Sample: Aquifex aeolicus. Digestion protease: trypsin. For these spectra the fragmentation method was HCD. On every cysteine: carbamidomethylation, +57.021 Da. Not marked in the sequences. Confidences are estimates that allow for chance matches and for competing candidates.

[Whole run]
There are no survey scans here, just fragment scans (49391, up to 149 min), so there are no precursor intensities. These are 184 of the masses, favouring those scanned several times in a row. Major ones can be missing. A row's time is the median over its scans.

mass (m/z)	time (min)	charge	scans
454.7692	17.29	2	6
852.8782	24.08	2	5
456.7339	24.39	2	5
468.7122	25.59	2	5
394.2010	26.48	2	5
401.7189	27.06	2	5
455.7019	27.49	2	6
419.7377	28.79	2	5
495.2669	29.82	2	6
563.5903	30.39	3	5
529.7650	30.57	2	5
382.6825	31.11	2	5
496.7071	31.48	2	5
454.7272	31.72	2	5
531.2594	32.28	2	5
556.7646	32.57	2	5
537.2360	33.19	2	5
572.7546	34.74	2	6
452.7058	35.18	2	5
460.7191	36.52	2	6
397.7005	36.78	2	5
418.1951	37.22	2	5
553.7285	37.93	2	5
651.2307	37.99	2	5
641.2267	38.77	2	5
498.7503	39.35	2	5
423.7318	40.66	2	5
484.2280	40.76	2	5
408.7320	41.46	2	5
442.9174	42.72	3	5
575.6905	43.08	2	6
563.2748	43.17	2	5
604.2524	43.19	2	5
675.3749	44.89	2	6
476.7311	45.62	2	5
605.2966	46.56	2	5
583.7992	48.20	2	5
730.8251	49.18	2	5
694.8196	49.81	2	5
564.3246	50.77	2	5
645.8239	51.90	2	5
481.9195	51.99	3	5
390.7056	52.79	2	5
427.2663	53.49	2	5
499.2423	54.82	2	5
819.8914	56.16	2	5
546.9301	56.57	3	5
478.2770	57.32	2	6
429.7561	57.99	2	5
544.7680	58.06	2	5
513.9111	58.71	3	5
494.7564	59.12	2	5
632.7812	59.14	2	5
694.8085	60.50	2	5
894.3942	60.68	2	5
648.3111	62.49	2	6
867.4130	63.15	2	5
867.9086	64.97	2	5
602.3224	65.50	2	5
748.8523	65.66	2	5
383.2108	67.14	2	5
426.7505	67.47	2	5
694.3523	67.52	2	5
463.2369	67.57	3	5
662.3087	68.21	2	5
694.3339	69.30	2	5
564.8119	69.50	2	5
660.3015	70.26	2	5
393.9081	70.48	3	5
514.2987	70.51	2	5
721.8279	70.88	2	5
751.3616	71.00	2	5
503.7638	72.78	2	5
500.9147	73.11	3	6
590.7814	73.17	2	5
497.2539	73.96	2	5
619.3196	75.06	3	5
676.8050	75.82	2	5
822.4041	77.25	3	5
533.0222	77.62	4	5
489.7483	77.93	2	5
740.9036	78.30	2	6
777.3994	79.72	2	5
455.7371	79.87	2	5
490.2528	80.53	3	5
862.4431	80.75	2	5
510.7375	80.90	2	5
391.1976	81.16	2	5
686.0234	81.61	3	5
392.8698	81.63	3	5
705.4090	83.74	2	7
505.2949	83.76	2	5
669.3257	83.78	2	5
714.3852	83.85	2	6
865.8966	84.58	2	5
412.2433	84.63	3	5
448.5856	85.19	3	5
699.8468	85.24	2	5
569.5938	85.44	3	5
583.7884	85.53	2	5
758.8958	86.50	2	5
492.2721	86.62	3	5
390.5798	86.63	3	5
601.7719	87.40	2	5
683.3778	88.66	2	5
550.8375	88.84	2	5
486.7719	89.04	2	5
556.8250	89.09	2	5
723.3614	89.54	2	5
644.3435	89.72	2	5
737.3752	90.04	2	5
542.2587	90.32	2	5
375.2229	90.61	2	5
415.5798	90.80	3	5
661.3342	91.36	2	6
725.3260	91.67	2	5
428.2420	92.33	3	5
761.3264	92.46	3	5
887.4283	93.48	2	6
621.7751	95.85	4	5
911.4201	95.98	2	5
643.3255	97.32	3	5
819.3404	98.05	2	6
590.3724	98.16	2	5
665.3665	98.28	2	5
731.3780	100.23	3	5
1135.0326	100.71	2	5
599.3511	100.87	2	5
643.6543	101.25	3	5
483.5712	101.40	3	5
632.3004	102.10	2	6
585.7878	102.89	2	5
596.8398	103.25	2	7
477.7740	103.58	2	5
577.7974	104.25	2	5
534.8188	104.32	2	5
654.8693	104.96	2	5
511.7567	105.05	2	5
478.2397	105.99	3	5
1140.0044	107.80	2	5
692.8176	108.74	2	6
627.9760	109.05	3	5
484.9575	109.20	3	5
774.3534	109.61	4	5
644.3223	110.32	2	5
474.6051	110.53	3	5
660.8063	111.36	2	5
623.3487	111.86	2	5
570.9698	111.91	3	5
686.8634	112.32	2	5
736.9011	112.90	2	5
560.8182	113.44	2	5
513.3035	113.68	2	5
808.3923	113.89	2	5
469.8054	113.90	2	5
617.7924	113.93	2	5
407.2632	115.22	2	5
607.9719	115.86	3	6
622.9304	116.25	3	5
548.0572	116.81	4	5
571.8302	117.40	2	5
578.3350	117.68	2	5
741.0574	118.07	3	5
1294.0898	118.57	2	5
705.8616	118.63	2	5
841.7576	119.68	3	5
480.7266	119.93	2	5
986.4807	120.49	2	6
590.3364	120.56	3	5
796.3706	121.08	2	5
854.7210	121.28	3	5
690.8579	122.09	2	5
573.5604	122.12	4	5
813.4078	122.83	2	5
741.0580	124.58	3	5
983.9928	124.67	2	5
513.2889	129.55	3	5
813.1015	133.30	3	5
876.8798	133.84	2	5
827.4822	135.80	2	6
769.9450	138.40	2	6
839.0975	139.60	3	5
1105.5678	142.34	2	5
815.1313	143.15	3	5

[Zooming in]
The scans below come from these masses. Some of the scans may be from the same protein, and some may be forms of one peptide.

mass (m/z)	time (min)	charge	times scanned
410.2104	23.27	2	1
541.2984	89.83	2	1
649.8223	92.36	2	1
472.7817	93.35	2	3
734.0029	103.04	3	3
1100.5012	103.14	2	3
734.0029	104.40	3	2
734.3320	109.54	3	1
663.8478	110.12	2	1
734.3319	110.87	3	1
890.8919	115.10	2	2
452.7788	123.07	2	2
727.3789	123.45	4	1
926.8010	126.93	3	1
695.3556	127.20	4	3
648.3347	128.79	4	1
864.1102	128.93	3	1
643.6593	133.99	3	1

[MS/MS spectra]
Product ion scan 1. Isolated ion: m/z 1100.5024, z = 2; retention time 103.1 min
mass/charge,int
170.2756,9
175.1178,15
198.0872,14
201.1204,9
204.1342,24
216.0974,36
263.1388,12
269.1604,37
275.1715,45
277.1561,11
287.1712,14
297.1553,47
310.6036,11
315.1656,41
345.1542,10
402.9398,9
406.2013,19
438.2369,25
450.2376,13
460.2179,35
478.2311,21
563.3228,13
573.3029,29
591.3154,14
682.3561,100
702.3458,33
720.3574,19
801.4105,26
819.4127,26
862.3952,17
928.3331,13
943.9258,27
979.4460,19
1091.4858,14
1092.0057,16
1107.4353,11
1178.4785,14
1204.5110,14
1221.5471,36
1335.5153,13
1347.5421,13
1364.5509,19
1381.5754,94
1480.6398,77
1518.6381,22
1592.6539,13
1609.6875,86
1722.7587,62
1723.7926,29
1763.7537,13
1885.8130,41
Peak annotations: y2 +GK = 204.13, y3 +A = 275.17, y4 +Y = 438.24, y6 +PF = 682.36, y12 = 1480.64, y13 +E = 1609.69, y14 +L = 1722.76, y15 +Y = 1885.81, b3 +GGT = 216.10, b4 +V = 315.17, b5 +Y = 478.23, b6 +L = 591.32, b7 +E = 720.36, b8 +V = 819.41, b9 +C = 979.45, b11 +NQ = 1221.55, b12 +C = 1381.58, b13 +H = 1518.64, y13-17 = 1592.65, b3-18 = 198.09, b4-18 = 297.16, b5-18 = 460.22, b6-18 = 573.30, b7-18 = 702.35, b8-18 = 801.41, b11-17 = 1204.51, b12-17 = 1364.55, a4 = 287.17, prec-18^2+ = 1091.49, prec-17^2+ = 1092.01, int. VY = 263.14, int. YL = 277.16
Top candidate: GGTVYLEVCNQCHPFYAGK, 99%

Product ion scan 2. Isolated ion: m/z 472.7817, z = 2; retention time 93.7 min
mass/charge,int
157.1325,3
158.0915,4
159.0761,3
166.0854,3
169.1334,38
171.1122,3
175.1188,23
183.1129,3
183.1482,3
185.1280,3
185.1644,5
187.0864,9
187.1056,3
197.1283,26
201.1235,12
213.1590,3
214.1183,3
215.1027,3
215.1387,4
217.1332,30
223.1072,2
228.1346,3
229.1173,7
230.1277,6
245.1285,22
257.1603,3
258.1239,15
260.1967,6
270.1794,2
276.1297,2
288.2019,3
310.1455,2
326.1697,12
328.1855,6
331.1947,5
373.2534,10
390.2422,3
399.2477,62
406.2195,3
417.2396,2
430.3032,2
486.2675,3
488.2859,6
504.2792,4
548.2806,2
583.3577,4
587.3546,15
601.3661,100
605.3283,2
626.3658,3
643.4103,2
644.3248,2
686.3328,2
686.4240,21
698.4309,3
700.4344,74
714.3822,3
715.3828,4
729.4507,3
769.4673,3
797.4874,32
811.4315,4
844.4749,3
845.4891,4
Peak annotations: y1 +R = 175.12, y3 +VV = 373.25, y5 +EV = 601.37, y6 +V = 700.43, y7 +P = 797.49, y7^2+ = 399.25, b2 +FP = 245.13, y1-17 = 158.09, y2-17 = 257.16, y5-18 = 583.36, y7-18^2+ = 390.24, a2 = 217.13, int. PV-28 = 169.13, int. PV = 197.13, int. VE-28 = 201.12, int. VE = 229.12, int. PVE = 326.17, int. VEV = 328.19
Top candidate: FPVEVVVR, 99%

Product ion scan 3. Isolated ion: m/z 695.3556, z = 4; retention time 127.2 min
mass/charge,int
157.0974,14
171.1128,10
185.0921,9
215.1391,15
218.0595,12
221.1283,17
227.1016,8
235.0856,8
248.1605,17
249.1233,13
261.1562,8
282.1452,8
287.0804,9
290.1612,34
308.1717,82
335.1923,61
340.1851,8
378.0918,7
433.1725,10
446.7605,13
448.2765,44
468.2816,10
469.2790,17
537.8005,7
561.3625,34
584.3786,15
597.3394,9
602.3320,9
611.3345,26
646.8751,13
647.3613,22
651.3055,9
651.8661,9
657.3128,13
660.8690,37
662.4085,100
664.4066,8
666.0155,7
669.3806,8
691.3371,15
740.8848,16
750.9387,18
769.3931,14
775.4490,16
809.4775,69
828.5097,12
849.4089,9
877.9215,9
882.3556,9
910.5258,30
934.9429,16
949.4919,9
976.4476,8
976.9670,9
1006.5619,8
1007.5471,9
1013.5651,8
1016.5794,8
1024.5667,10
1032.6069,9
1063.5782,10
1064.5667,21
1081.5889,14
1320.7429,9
Peak annotations: y2 +TK = 248.16, y3 +S = 335.19, y4 +L = 448.28, y5 +L = 561.36, y6 +T = 662.41, y7 +F = 809.48, y8 +T = 910.53, y9 +N = 1024.57, y10 +G = 1081.59, b2 +GI = 171.11, b3 +H = 308.17, b7 = 775.45, b10^2+ +PTT = 537.80, b11^2+ +F = 611.33, b12 +V = 1320.74, b12^2+ = 660.87, b13^2+ +C = 740.88, b14^2+ +G = 769.39, b15^2+ +C = 849.41, b16^2+ +G = 877.92, b17^2+ +N = 934.94, b18^3+ +T = 657.31, y8-18^2+ = 446.76, y9-18 = 1006.56, y9-17 = 1007.55, y10-18 = 1063.58, y10-17 = 1064.57, b3-18 = 290.16, b11-18^2+ = 602.33, b12-18^2+ = 651.87, int. TL = 215.14, int. CG = 218.06, int. TF-28 = 221.13, int. PE = 227.10, int. TF = 249.12, int. PEL = 340.19, int. CGC = 378.09, int. PELK = 468.28
Top candidate: GIHPELKPTTFVCGCGNTFTLLSTK, 99%

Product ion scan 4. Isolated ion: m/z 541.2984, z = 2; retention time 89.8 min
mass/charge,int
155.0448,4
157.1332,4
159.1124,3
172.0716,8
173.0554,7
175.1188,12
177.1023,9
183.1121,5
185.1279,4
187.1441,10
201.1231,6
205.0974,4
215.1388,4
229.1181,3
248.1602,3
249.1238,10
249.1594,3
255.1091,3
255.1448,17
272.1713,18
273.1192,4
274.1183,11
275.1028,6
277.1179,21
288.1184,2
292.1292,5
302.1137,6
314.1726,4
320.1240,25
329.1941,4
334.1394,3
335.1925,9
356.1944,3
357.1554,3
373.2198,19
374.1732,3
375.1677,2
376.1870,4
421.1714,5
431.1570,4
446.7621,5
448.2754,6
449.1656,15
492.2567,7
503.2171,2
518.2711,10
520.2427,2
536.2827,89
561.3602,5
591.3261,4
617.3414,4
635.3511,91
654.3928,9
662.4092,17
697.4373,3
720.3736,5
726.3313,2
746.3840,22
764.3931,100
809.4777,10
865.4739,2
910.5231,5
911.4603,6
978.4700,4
Compared with scan 3, this peptide measures about 1696.81 Da lighter. Shared peaks include that scan's y2, y3, y4, y5, y6, y7 and y8.
Peak annotations: y2 +TK = 248.16, y3 +S = 335.19, y4 +L = 448.28, y5 +L = 561.36, y6 +T = 662.41, y7 +F = 809.48, y8 +T = 910.52, b2 +GN = 172.07, b3 +T = 273.12, y8-18^2+ = 446.76, b2-17 = 155.04, b3-18 = 255.11
Top candidate: GNTFTLLSTK, 90%

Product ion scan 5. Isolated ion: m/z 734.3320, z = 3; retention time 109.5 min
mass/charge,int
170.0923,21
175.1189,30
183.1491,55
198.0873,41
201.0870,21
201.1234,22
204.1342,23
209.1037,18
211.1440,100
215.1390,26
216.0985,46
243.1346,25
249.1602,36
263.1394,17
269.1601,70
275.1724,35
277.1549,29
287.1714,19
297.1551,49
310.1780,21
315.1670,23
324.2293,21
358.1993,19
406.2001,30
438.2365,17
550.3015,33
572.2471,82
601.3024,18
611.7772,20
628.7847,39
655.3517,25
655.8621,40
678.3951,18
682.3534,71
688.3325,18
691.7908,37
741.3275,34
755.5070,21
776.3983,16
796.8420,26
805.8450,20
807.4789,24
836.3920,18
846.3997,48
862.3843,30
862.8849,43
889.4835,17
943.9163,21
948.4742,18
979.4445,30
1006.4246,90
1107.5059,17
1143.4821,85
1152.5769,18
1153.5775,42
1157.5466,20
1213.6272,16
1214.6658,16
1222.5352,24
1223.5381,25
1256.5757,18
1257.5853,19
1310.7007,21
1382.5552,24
Relative to scan 1, the neutral mass is about 0.98 Da heavier. Shared peaks include scan 1's b3, b4, b9, y2, y3, y4 and y6. Moved by the same mass: that scan's b11 to 1222.54, b12 to 1382.56.
Peak annotations: y2 +GK = 204.13, y3 +A = 275.17, y4 +Y = 438.24, y6 +PF = 682.35, y9 +QCH = 1107.51, y10^2+ +N(+0.98) = 611.78, y11^2+ +C = 691.79, y12^2+ +V = 741.33, y13^2+ +E = 805.85, y14^2+ +L = 862.38, y15^2+ +Y = 943.92, b3 +GGT = 216.10, b4 +V = 315.17, b9 = 979.44, b11 +N(+0.98)Q = 1222.54, b12 +C = 1382.56, y13-18^2+ = 796.84, b3-18 = 198.09, b4-18 = 297.16, a4 = 287.17, int. YLE = 406.20, y14^2+ iso1 = 862.88, b11 iso1 = 1223.54
Top candidate: GGTVYLEVCN(+0.98)QCHPFYAGK, 98%

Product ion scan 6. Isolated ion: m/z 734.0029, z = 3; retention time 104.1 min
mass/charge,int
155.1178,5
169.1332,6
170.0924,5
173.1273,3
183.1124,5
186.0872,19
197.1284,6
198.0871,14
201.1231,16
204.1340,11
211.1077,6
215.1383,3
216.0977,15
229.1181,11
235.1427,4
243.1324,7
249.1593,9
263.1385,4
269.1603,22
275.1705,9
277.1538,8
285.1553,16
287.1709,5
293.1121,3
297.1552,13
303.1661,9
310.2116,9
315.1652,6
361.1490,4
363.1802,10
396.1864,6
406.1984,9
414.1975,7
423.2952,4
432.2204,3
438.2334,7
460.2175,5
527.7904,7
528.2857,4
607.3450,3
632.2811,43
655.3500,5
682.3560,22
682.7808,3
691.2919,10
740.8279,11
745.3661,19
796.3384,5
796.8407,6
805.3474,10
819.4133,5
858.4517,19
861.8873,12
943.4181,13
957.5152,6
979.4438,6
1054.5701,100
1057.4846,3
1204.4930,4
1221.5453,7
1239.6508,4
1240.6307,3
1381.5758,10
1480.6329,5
Same neutral mass as scan 1, at another charge. The peaks in common include scan 1's b9, b11, b12, y2, y3, y4, y6 and y12.
Peak annotations: y2 +GK = 204.13, y3 +A = 275.17, y4 +Y = 438.23, y6 +PF = 682.36, y11^2+ = 691.29, y12 +V = 1480.63, y12^2+ = 740.83, y13^2+ +E = 805.35, y14^2+ +L = 861.89, y15^2+ +Y = 943.42, b3 +GGT = 216.10, b4 +V = 315.17, b8 = 819.41, b9 +C = 979.44, b11 +NQ = 1221.55, b12 +C = 1381.58, y4-17^2+ = 211.11, y11-17^2+ = 682.78, y13-18^2+ = 796.34, y13-17^2+ = 796.84, b3-18 = 198.09, b4-18 = 297.16, b5-18 = 460.22, a4 = 287.17, int. YLE = 406.20
Top candidate: GGTVYLEVCNQCHPFYAGK, 99%

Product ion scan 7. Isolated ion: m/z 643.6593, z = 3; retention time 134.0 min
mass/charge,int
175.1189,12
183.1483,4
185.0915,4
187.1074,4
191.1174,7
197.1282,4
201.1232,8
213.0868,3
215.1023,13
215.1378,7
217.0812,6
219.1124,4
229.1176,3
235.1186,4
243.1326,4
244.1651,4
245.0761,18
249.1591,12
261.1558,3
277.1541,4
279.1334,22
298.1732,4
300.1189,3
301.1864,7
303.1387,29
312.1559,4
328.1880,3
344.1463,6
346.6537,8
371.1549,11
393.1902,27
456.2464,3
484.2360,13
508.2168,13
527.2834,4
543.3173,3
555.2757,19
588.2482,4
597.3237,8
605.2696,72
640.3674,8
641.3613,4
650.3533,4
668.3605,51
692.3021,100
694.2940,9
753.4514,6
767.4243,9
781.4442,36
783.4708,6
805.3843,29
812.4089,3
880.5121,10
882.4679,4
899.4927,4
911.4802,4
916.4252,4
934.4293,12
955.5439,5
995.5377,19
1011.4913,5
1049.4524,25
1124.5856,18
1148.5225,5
Peak annotations: y1 +R = 175.12, y3 +SM = 393.19, y4 +D = 508.22, y5 +P = 605.27, y5^2+ = 303.14, y6 +S = 692.30, y6^2+ = 346.65, y7 +I = 805.38, y8 +E = 934.43, y9 +D = 1049.45, y10 +V = 1148.52, b3 +LPS = 298.17, b5 +GE = 484.24, b6 +L = 597.32, b7 +A = 668.36, b8 +I = 781.44, b9 +V = 880.51, b10 +D = 995.54, b11 +E = 1124.59, y5-17 = 588.25, y8-18 = 916.43, b7-18 = 650.35, a2 = 183.15, a5 = 456.25, a7 = 640.37, a8 = 753.45, int. PS = 185.09, int. VD-28 = 187.11, int. IS = 201.12, int. PD = 213.09, int. VD = 215.10, int. EL-28 = 215.14, int. DE-28 = 217.08, int. EL = 243.13, int. DE = 245.08, int. SPD = 300.12, int. IVD = 328.19, int. VDE = 344.15, int. PSGE = 371.15, int. PSGELA = 555.28
Top candidate: LPSGELAIVDEISPDSMR, 98%

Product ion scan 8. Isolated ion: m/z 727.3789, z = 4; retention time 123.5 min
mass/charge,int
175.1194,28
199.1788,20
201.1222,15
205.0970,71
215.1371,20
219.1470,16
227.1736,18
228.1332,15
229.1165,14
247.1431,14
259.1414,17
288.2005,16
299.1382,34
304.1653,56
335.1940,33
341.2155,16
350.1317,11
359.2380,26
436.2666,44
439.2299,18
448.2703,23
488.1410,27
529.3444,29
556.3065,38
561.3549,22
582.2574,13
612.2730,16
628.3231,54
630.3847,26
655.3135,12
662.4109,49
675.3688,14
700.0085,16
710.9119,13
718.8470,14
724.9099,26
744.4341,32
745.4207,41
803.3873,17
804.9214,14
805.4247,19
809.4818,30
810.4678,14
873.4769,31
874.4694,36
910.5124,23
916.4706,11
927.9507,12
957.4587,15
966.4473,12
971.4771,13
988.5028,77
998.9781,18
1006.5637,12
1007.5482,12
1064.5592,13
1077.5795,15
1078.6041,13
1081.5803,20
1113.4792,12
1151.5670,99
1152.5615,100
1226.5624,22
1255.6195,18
Against scan 3, this peptide measures about 128.09 Da heavier. Shared peaks include that scan's y3, y4, y5, y6, y7, y8 and y10. Shifted by that mass, divided by the ion's charge: scan 3's b3 to 436.27 (b4 here), b11^2+ to 675.37 (b12^2+ here), b12^2+ to 724.91 (b13^2+ here), b13^2+ to 804.92 (b14^2+ here), b17^2+ to 998.98 (b18^2+ here).
Peak annotations: y3 +STK = 335.19, y4 +L = 448.27, y5 +L = 561.35, y6 +T = 662.41, y7 +F = 809.48, y8 +T = 910.51, y10 +GN = 1081.58, b4 = 436.27, b12^2+ = 675.37, b13^2+ +V = 724.91, b14^2+ +C = 804.92, b17^3+ +GCG = 628.32, b18^2+ +N = 998.98, b19^3+ +T = 700.01, y9-18 = 1006.56, y9-17 = 1007.55, y10-17 = 1064.56, b14^2+ iso1 = 805.42
Top candidate: KGIHPELKPTTFVCGCGNTFTLLSTK, 90%

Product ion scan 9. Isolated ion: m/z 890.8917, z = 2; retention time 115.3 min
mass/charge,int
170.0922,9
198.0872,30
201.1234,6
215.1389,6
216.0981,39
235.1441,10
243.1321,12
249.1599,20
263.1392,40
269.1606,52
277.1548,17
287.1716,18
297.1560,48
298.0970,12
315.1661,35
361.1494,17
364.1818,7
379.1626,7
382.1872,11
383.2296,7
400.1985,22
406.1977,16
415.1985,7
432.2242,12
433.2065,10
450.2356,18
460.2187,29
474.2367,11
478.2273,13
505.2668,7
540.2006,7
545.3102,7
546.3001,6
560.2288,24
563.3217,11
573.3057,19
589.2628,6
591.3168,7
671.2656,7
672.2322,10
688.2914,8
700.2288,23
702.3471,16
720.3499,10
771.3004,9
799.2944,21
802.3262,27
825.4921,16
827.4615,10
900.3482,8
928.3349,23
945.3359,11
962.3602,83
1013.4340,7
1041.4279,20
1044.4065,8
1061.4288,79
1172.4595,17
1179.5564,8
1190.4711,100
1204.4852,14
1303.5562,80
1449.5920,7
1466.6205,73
Relative to scan 6, this peptide measures about 419.22 Da lighter. Shared peaks include scan 6's b3 and b4. Shifted by that mass: that scan's y6 to 263.14 (y2 here), y12 to 1061.43 (y8 here).
Peak annotations: y2 +PF = 263.14, y3 +H = 400.20, y4 +C = 560.23, y5 +Q = 688.29, y6 +N = 802.33, y7 +C = 962.36, y8 +V = 1061.43, y9 +E = 1190.47, y10 +L = 1303.56, y11 +Y = 1466.62, b3 +GGT = 216.10, b4 +V = 315.17, b5 +Y = 478.23, b6 +L = 591.32, b7 +E = 720.35, y3-18 = 382.19, y5-17 = 671.27, y7-17 = 945.34, y8-17 = 1044.41, y9-18 = 1172.46, y11-17 = 1449.59, b3-18 = 198.09, b4-18 = 297.16, b5-18 = 460.22, b6-18 = 573.31, b7-18 = 702.35, a4 = 287.17, a5 = 450.24, a6 = 563.32, int. TV = 201.12, int. LE-28 = 215.14, int. LE = 243.13, int. YL-28 = 249.16, int. YL = 277.15, int. CH = 298.10, int. YLE = 406.20, int. VYLE = 505.27, int. NQCH = 540.20
Top candidate: GGTVYLEVCNQCHPF, 99%

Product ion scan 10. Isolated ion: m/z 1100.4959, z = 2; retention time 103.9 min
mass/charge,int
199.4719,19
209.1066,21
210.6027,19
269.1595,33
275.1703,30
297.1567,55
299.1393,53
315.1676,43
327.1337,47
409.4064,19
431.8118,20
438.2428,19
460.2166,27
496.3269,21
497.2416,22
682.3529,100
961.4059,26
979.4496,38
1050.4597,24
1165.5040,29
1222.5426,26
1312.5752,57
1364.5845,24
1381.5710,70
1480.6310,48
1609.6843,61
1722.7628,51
The same neutral mass as scan 6, at another charge and at about the same time. Recurring here: scan 6's b4, b9, b12, y3, y6 and y12.
Peak annotations: y3 +AGK = 275.17, y6 +PFY = 682.35, y12 = 1480.63, y13 +E = 1609.68, y14 +L = 1722.76, b4 = 315.17, b9 = 979.45, b12 +NQC = 1381.57, b4-18 = 297.16, b5-18 = 460.22
Top candidate: GGTVYLEVCNQCHPFYAGK, 99%

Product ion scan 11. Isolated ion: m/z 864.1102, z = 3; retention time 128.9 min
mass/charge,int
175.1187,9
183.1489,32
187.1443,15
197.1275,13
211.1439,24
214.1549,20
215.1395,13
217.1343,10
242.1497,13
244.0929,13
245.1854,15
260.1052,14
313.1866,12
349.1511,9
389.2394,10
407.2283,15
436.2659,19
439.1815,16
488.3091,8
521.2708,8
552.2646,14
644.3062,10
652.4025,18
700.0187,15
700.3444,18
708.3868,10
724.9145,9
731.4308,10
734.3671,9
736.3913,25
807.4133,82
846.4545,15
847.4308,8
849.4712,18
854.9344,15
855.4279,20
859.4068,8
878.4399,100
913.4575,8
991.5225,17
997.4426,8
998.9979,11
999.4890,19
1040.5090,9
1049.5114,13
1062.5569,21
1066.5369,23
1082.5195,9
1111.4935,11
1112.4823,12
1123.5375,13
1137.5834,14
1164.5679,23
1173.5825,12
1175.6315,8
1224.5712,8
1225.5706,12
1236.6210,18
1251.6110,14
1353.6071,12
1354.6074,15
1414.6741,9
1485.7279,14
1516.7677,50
Peak annotations: y2 +LL = 245.19, y6 = 708.39, b4 = 436.27, b13^2+ = 724.91, b16^2+ +CGC = 913.46, b19^2+ +GNT = 1049.51, b19-18^2+ = 1040.51, b21-18^2+ = 1164.57
Top candidate: KGIHPELKPTTFVCGCGNTFTLL, 90%

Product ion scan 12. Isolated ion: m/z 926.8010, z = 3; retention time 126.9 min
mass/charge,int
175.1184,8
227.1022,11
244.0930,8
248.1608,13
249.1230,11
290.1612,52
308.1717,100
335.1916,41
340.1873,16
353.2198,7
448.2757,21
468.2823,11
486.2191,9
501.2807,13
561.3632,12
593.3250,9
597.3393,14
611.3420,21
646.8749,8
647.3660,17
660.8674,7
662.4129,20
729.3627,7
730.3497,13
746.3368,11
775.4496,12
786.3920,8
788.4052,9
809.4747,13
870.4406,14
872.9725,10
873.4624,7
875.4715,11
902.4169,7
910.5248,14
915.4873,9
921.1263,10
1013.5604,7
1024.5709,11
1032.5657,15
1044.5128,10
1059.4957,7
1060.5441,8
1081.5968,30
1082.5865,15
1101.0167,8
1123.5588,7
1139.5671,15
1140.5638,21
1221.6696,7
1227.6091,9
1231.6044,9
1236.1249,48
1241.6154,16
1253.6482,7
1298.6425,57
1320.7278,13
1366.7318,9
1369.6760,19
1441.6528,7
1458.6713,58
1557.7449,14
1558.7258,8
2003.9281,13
The same neutral mass as scan 3, in a different charge state and at about the same time. Recurring here: scan 3's y3, y4, y5, y6, y7, y8, y9 and y10.
Peak annotations: y2 +TK = 248.16, y3 +S = 335.19, y4 +L = 448.28, y5 +L = 561.36, y6 +T = 662.41, y7 +F = 809.47, y8 +T = 910.52, y9 +N = 1024.57, y10 +G = 1081.60, y11 +C = 1241.62, y12 +G = 1298.64, y13 +C = 1458.67, y14 +V = 1557.74, y18 = 2003.93, y22^2+ = 1236.12, b3 +GIH = 308.17, b7 = 775.45, b11 = 1221.67, b11^2+ = 611.34, b12 +V = 1320.73, b12^2+ = 660.87, y13-17 = 1441.65, y22-17^2+ = 1227.61, b3-18 = 290.16, b20-17^2+ = 1101.02, prec-17^3+ = 921.13, int. PE = 227.10, int. TF = 249.12, int. PEL = 340.19, int. PELK = 468.28
Top candidate: GIHPELKPTTFVCGCGNTFTLLSTK, 99%

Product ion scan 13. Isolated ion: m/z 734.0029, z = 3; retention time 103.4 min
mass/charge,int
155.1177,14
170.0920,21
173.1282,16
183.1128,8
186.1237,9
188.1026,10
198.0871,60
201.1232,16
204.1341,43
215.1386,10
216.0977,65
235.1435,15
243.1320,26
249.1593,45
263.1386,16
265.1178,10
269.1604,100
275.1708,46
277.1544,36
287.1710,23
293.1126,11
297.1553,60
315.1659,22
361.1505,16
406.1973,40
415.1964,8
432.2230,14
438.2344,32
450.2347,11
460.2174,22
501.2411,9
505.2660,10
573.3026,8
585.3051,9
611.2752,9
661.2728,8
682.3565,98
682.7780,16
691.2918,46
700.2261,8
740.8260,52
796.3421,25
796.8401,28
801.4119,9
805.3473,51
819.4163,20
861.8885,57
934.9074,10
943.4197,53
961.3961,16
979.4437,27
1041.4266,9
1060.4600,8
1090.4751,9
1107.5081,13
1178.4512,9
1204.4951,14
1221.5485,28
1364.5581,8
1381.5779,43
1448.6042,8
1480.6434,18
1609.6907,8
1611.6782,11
Same precursor as scan 6. The peaks in common include scan 6's y4, y6, y11^2+, y12, y12^2+, y13^2+, y14^2+ and y15^2+.
Peak annotations: y2 +GK = 204.13, y3 +A = 275.17, y4 +Y = 438.23, y5 +F = 585.31, y6 +P = 682.36, y9 +QCH = 1107.51, y10^2+ +N = 611.28, y11^2+ +C = 691.29, y12 +V = 1480.64, y12^2+ = 740.83, y13 +E = 1609.69, y13^2+ = 805.35, y14^2+ +L = 861.89, y15^2+ +Y = 943.42, b3 +GGT = 216.10, b4 +V = 315.17, b8 = 819.42, b11 +CNQ = 1221.55, b12 +C = 1381.58, y2-18 = 186.12, y9-17 = 1090.48, y11-17^2+ = 682.78, y13-18^2+ = 796.34, y13-17^2+ = 796.84, y15-17^2+ = 934.91, b3-18 = 198.09, b4-18 = 297.16, b5-18 = 460.22, b6-18 = 573.30, b8-18 = 801.41, b12-17 = 1364.56, a3 = 188.10, a4 = 287.17, int. TV-28 = 173.13, int. TV-18 = 183.11, int. TV = 201.12, int. LE-28 = 215.14, int. VY-28 = 235.14, int. LE = 243.13, int. YL-28 = 249.16, int. VY = 263.14, int. YL = 277.15, int. YLE = 406.20, int. VYLE = 505.27
Top candidate: GGTVYLEVCNQCHPFYAGK, 99%

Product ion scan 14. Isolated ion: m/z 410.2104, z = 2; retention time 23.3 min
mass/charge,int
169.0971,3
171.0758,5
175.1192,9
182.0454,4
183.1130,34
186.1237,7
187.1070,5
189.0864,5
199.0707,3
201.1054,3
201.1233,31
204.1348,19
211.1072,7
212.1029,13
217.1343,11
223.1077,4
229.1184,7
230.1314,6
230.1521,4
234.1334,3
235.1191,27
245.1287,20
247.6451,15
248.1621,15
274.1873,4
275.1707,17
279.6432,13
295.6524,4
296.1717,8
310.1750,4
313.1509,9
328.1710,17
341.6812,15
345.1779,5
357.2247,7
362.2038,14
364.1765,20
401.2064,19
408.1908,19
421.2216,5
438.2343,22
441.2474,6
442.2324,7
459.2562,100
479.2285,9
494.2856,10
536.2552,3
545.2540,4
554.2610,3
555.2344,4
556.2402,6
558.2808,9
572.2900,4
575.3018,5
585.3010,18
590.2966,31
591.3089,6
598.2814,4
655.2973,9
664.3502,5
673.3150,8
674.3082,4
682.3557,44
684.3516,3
Relative to scan 6, this peptide measures about 1380.58 Da lighter. Recurring here: that scan's y2, y3, y4 and y6.
Peak annotations: y2 +GK = 204.13, y3 +A = 275.17, y4 +Y = 438.23, y5 +F = 585.30, y6 +P = 682.36, y6^2+ = 341.68, b2 +HP = 235.12, b4 +FY = 545.25, b6 +AG = 673.32, y2-18 = 186.12, y2-17 = 187.11, y4-17^2+ = 211.11, b3-18 = 364.18, b5-18 = 598.28, b6-18 = 655.30, prec-18^2+ = 401.21, int. PFY = 408.19, int. PFYA = 479.23
Top candidate: HPFYAGK, 99%

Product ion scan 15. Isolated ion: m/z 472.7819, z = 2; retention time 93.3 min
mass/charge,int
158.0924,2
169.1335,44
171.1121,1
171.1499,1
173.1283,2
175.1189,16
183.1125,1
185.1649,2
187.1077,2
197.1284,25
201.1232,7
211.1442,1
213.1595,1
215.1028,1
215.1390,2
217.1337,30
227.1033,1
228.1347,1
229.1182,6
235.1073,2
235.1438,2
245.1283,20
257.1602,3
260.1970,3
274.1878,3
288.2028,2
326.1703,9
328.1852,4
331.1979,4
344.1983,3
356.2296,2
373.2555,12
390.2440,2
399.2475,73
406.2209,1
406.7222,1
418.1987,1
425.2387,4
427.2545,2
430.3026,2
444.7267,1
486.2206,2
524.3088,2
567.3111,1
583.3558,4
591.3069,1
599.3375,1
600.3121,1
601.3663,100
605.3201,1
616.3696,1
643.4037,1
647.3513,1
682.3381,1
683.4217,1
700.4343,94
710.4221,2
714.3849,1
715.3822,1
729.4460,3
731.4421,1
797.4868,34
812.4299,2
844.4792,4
The same precursor as scan 2 and at about the same time. Recurring here: that scan's b2, y1, y3, y5, y6, y7 and y7^2+.
Peak annotations: y1 +R = 175.12, y2 +V = 274.19, y3 +V = 373.26, y5 +EV = 601.37, y6 +V = 700.43, y7 +P = 797.49, y7^2+ = 399.25, b2 +FP = 245.13, b3 +V = 344.20, y1-17 = 158.09, y2-17 = 257.16, y3-17 = 356.23, y5-18 = 583.36, y7-18^2+ = 390.24, a2 = 217.13, int. PV-28 = 169.13, int. PV = 197.13, int. VE-28 = 201.12, int. VE = 229.12, int. PVE = 326.17, int. VEV = 328.19, int. PVEV = 425.24, int. VEVV = 427.25, int. PVEVV = 524.31
Top candidate: FPVEVVVR, 99%

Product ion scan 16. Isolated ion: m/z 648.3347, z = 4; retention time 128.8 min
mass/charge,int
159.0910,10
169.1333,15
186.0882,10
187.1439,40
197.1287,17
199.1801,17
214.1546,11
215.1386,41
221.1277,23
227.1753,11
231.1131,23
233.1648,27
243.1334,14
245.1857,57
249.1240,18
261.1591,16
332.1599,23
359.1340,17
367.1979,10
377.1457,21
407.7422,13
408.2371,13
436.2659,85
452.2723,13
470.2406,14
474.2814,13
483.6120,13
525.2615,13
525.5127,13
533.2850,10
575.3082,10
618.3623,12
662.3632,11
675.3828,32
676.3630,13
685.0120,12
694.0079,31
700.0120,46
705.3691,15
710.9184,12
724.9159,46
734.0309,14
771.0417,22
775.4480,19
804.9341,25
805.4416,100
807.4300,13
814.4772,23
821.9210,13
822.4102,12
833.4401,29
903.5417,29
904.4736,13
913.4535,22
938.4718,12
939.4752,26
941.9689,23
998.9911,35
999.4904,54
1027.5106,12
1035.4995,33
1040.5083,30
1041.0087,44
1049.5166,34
Same neutral mass as scan 11, in a different charge state and at about the same time. Shared peaks include that scan's b4, b13^2+, b16^2+, b19^2+ and y2.
Peak annotations: y2 +LL = 245.19, b4 = 436.27, b6 +PE = 662.36, b7 +L = 775.45, b8 +K = 903.54, b8^2+ = 452.27, b12^2+ = 675.38, b13^2+ +V = 724.92, b13^3+ = 483.61, b14^2+ +C = 804.93, b15^2+ +G = 833.44, b16^2+ +C = 913.45, b17^2+ +G = 941.97, b18^2+ +N = 998.99, b19^2+ +T = 1049.52, b19^3+ = 700.01, y2-18 = 227.18, b19-18^2+ = 1040.51, b19-17^2+ = 1041.01, b18^2+ iso1 = 999.49
Top candidate: KGIHPELKPTTFVCGCGNTFTLL, 99%

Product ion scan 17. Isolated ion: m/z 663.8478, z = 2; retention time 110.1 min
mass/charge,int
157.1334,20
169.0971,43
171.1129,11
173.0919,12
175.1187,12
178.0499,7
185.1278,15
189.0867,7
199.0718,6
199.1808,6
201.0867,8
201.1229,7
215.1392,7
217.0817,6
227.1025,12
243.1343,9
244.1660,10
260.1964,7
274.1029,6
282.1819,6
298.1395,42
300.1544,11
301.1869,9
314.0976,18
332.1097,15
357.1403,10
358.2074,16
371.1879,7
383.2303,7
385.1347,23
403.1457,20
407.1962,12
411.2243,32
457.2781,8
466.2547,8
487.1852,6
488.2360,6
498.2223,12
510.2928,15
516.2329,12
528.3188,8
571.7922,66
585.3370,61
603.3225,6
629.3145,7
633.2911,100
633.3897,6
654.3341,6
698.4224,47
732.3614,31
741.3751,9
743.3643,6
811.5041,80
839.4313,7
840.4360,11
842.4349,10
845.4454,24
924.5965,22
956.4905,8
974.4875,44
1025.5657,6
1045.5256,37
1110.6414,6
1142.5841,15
Peak annotations: y3 +MEK = 407.20, y5 +PE = 633.29, y6 +V = 732.36, y7 +L = 845.45, y8 +E = 974.49, y9 +A = 1045.53, y10 +P = 1142.58, y10^2+ = 571.79, b2 +LA = 185.13, b3 +P = 282.18, a2 = 157.13, int. PAE = 298.14, int. PAEL = 411.22, int. PEME = 487.19, int. PAELV = 510.29
Top candidate: LAPAELVPEMEK, 90%

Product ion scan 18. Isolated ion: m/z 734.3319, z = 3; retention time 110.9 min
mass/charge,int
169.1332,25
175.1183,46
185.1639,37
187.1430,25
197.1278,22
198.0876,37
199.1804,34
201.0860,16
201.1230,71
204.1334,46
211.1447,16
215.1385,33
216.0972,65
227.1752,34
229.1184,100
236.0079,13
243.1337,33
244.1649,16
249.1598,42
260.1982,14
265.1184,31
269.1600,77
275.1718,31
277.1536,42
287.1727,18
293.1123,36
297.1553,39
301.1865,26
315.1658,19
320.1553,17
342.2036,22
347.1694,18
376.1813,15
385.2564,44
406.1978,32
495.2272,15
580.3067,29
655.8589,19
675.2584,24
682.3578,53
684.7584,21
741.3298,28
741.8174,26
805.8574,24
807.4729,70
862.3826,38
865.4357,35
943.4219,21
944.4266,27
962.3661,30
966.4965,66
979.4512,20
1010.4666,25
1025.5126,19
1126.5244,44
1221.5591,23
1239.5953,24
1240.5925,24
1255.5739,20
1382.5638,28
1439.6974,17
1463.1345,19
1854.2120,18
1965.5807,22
Same precursor as scan 5. Shared peaks include scan 5's b4, b9, b12, y2, y3, y6, y12^2+ and y14^2+.
Peak annotations: y2 +GK = 204.13, y3 +A = 275.17, y6 +PFY = 682.36, y12^2+ = 741.33, y14^2+ +LE = 862.38, b3 +GGT = 216.10, b4 +V = 315.17, b9 = 979.45, b12 +N(+0.98)QC = 1382.56, b3-18 = 198.09, b4-18 = 297.16, a4 = 287.17
Top candidate: GGTVYLEVCN(+0.98)QCHPFYAGK, 75%; alternatively GGTVYLEVCNQ(+0.98)CHPFYAGK, 20%

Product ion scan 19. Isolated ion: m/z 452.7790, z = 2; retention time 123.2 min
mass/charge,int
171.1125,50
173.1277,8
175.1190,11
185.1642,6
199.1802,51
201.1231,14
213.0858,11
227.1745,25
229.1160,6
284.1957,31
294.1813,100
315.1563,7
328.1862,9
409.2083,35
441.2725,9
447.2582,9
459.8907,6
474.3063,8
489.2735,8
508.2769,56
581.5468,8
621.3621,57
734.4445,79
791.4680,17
Peak annotations: y2 +FK = 294.18, y3 +D = 409.21, y4 +V = 508.28, y5 +L = 621.36, y6 +L = 734.44, b2 +GI = 171.11, b3 +L = 284.20, int. IL-28 = 199.18, int. IL = 227.17, int. LVD = 328.19, int. LLVD = 441.27
Top candidate: GILLVDFK, 99%

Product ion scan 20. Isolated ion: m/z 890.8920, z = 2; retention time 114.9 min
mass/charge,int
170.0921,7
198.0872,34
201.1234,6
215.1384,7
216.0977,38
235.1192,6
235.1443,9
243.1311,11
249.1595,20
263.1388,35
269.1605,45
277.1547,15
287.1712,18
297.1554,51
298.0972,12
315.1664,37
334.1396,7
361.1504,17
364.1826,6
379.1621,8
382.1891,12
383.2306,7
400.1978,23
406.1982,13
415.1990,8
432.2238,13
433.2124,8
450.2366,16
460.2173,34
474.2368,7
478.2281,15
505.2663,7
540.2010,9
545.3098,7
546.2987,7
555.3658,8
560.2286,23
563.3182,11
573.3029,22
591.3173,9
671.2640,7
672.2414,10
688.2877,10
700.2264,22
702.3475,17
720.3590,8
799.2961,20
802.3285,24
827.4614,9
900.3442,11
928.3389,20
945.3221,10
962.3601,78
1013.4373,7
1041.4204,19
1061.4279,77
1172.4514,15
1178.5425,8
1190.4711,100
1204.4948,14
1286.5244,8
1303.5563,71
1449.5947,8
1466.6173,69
Same precursor as scan 9 and at about the same time. Recurring here: that scan's y4, y5, y6, y7, y8, y9, y10 and y11.
Peak annotations: y2 +PF = 263.14, y3 +H = 400.20, y4 +C = 560.23, y5 +Q = 688.29, y6 +N = 802.33, y7 +C = 962.36, y8 +V = 1061.43, y9 +E = 1190.47, y10 +L = 1303.56, y11 +Y = 1466.62, b3 +GGT = 216.10, b4 +V = 315.17, b5 +Y = 478.23, b6 +L = 591.32, b7 +E = 720.36, y3-18 = 382.19, y5-17 = 671.26, y9-18 = 1172.45, y10-17 = 1286.52, y11-17 = 1449.59, b3-18 = 198.09, b4-18 = 297.16, b5-18 = 460.22, b6-18 = 573.30, b7-18 = 702.35, a4 = 287.17, a5 = 450.24, a6 = 563.32, int. TV = 201.12, int. HP = 235.12, int. YL-28 = 249.16, int. YL = 277.15, int. CH = 298.10, int. YLE = 406.20, int. VYLE = 505.27, int. NQCH = 540.20
Top candidate: GGTVYLEVCNQCHPF, 99%

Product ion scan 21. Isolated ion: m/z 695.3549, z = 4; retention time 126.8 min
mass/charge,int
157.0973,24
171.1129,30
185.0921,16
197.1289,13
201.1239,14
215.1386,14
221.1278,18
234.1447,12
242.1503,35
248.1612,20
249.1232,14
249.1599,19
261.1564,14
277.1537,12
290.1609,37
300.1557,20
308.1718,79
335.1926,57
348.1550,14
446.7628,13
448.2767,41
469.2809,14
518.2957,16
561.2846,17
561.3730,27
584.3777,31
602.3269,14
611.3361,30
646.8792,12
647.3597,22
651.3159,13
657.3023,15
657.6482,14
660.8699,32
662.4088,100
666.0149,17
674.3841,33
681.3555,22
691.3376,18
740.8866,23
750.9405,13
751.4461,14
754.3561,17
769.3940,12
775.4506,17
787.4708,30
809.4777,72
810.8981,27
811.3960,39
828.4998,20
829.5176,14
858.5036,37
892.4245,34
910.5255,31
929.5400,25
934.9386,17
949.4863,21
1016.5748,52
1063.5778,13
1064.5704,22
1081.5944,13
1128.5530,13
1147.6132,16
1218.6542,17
The same precursor as scan 3 and at about the same time. Recurring here: scan 3's b17^2+, y2, y3, y4, y6, y7, y8 and y10.
Peak annotations: y2 +TK = 248.16, y3 +S = 335.19, y4 +L = 448.28, y6 +TL = 662.41, y7 +F = 809.48, y8 +T = 910.53, y10 +GN = 1081.59, b2 +GI = 171.11, b3 +H = 308.17, b7 = 775.45, b11^2+ = 611.34, b12^2+ +V = 660.87, b13^2+ +C = 740.89, b14^2+ +G = 769.39, b17^2+ +CGN = 934.94, y8-18^2+ = 446.76, y10-18 = 1063.58, y10-17 = 1064.57, b3-18 = 290.16, b11-18^2+ = 602.33, int. TL-18 = 197.13, int. LS = 201.12, int. TL = 215.14, int. TF-28 = 221.13, int. TF = 249.12, int. PTT = 300.16
Top candidate: GIHPELKPTTFVCGCGNTFTLLSTK, 99%
Likely co-fragmented peptide: VAAMSAAILSLGER (2+), giving b3 = 242.15, y6 = 674.38, y7 = 787.47, y8 = 858.50, y9 = 929.54, y10 = 1016.57, y11 = 1147.61, y12 = 1218.65

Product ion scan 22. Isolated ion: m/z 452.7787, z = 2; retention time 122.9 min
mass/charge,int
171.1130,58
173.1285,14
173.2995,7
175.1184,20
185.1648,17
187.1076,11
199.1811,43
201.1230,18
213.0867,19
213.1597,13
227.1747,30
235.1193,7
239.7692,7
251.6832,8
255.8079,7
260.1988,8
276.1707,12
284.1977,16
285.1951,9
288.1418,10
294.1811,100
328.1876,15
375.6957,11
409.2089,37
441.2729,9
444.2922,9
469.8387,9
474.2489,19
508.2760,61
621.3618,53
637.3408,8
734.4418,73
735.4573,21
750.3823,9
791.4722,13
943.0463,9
Same precursor as scan 19 and at about the same time. Recurring here: scan 19's b2, b3, y2, y3, y4, y5 and y6.
Peak annotations: y2 +FK = 294.18, y3 +D = 409.21, y4 +V = 508.28, y5 +L = 621.36, y6 +L = 734.44, b2 +GI = 171.11, b3 +L = 284.20, y2-18 = 276.17, int. LV-28 = 185.16, int. IL-28 = 199.18, int. LV = 213.16, int. IL = 227.17, int. LVD = 328.19, int. LLVD = 441.27
Top candidate: GILLVDFK, 99%

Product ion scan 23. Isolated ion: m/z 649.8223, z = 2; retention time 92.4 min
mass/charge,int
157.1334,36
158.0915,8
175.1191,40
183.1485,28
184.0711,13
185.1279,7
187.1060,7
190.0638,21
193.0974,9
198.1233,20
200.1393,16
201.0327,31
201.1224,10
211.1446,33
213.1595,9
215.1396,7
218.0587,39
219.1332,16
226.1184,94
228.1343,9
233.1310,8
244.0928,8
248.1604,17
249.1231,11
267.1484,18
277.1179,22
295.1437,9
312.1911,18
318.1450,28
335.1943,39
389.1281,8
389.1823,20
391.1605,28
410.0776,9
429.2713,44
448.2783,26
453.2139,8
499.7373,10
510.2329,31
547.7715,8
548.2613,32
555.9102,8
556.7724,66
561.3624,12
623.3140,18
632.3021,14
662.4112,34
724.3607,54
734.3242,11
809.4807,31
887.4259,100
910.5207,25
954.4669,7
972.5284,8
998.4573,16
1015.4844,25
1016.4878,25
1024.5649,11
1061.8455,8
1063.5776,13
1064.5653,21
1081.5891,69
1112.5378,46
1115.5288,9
Relative to scan 4, this peptide measures about 217.05 Da heavier. Shared peaks include that scan's y2, y3, y4, y5, y6, y7 and y8. Moved by the same mass: that scan's b2 to 389.13 (b4 here).
Peak annotations: y2 +TK = 248.16, y3 +S = 335.19, y4 +L = 448.28, y5 +L = 561.36, y6 +T = 662.41, y7 +F = 809.48, y8 +T = 910.52, y9 +N = 1024.56, y10 +G = 1081.59, b2 +GC = 218.06, b4 +GN = 389.13, y10-18 = 1063.58, y10-17 = 1064.57, a2 = 190.06
Top candidate: GCGNTFTLLSTK, 99%

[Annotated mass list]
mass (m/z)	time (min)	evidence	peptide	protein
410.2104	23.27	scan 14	HPFYAGK	rpmE
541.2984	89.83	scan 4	GNTFTLLSTK	rpmE
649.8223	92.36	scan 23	GCGNTFTLLSTK	rpmE
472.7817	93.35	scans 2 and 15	FPVEVVVR	purC
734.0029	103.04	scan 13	GGTVYLEVCNQCHPFYAGK	rpmE
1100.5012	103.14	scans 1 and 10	GGTVYLEVCNQCHPFYAGK	rpmE
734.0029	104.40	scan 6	GGTVYLEVCNQCHPFYAGK	rpmE
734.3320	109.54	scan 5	GGTVYLEVCN(+0.98)QCHPFYAGK	rpmE
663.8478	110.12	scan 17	LAPAELVPEMEK	purC
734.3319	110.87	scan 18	GGTVYLEVCN(+0.98)QCHPFYAGK (site uncertain)	rpmE
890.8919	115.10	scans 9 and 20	GGTVYLEVCNQCHPF	rpmE
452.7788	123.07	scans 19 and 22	GILLVDFK	purC
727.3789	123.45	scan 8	KGIHPELKPTTFVCGCGNTFTLLSTK	rpmE
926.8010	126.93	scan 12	GIHPELKPTTFVCGCGNTFTLLSTK	rpmE
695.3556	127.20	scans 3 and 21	GIHPELKPTTFVCGCGNTFTLLSTK	rpmE
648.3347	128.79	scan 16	KGIHPELKPTTFVCGCGNTFTLL	rpmE
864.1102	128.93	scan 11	KGIHPELKPTTFVCGCGNTFTLL	rpmE
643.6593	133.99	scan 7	LPSGELAIVDEISPDSMR	purC

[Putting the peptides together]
- Scans 1, 3, 4, 5, 6, 8, 9, 10, 11, 12, 13, 14, 16, 18, 20, 21 and 23: 8 peptides of Large ribosomal subunit protein bL31 (rpmE, P58413). These scans cover residues 3-47 of its 68 residues.
- Scans 2, 7, 15, 17, 19 and 22: 4 peptides of Phosphoribosylaminoimidazole-succinocarboxamide synthase (purC, O67881). These scans cover residues 87-94, 142-153, 170-177 and 183-200 of its 216 residues.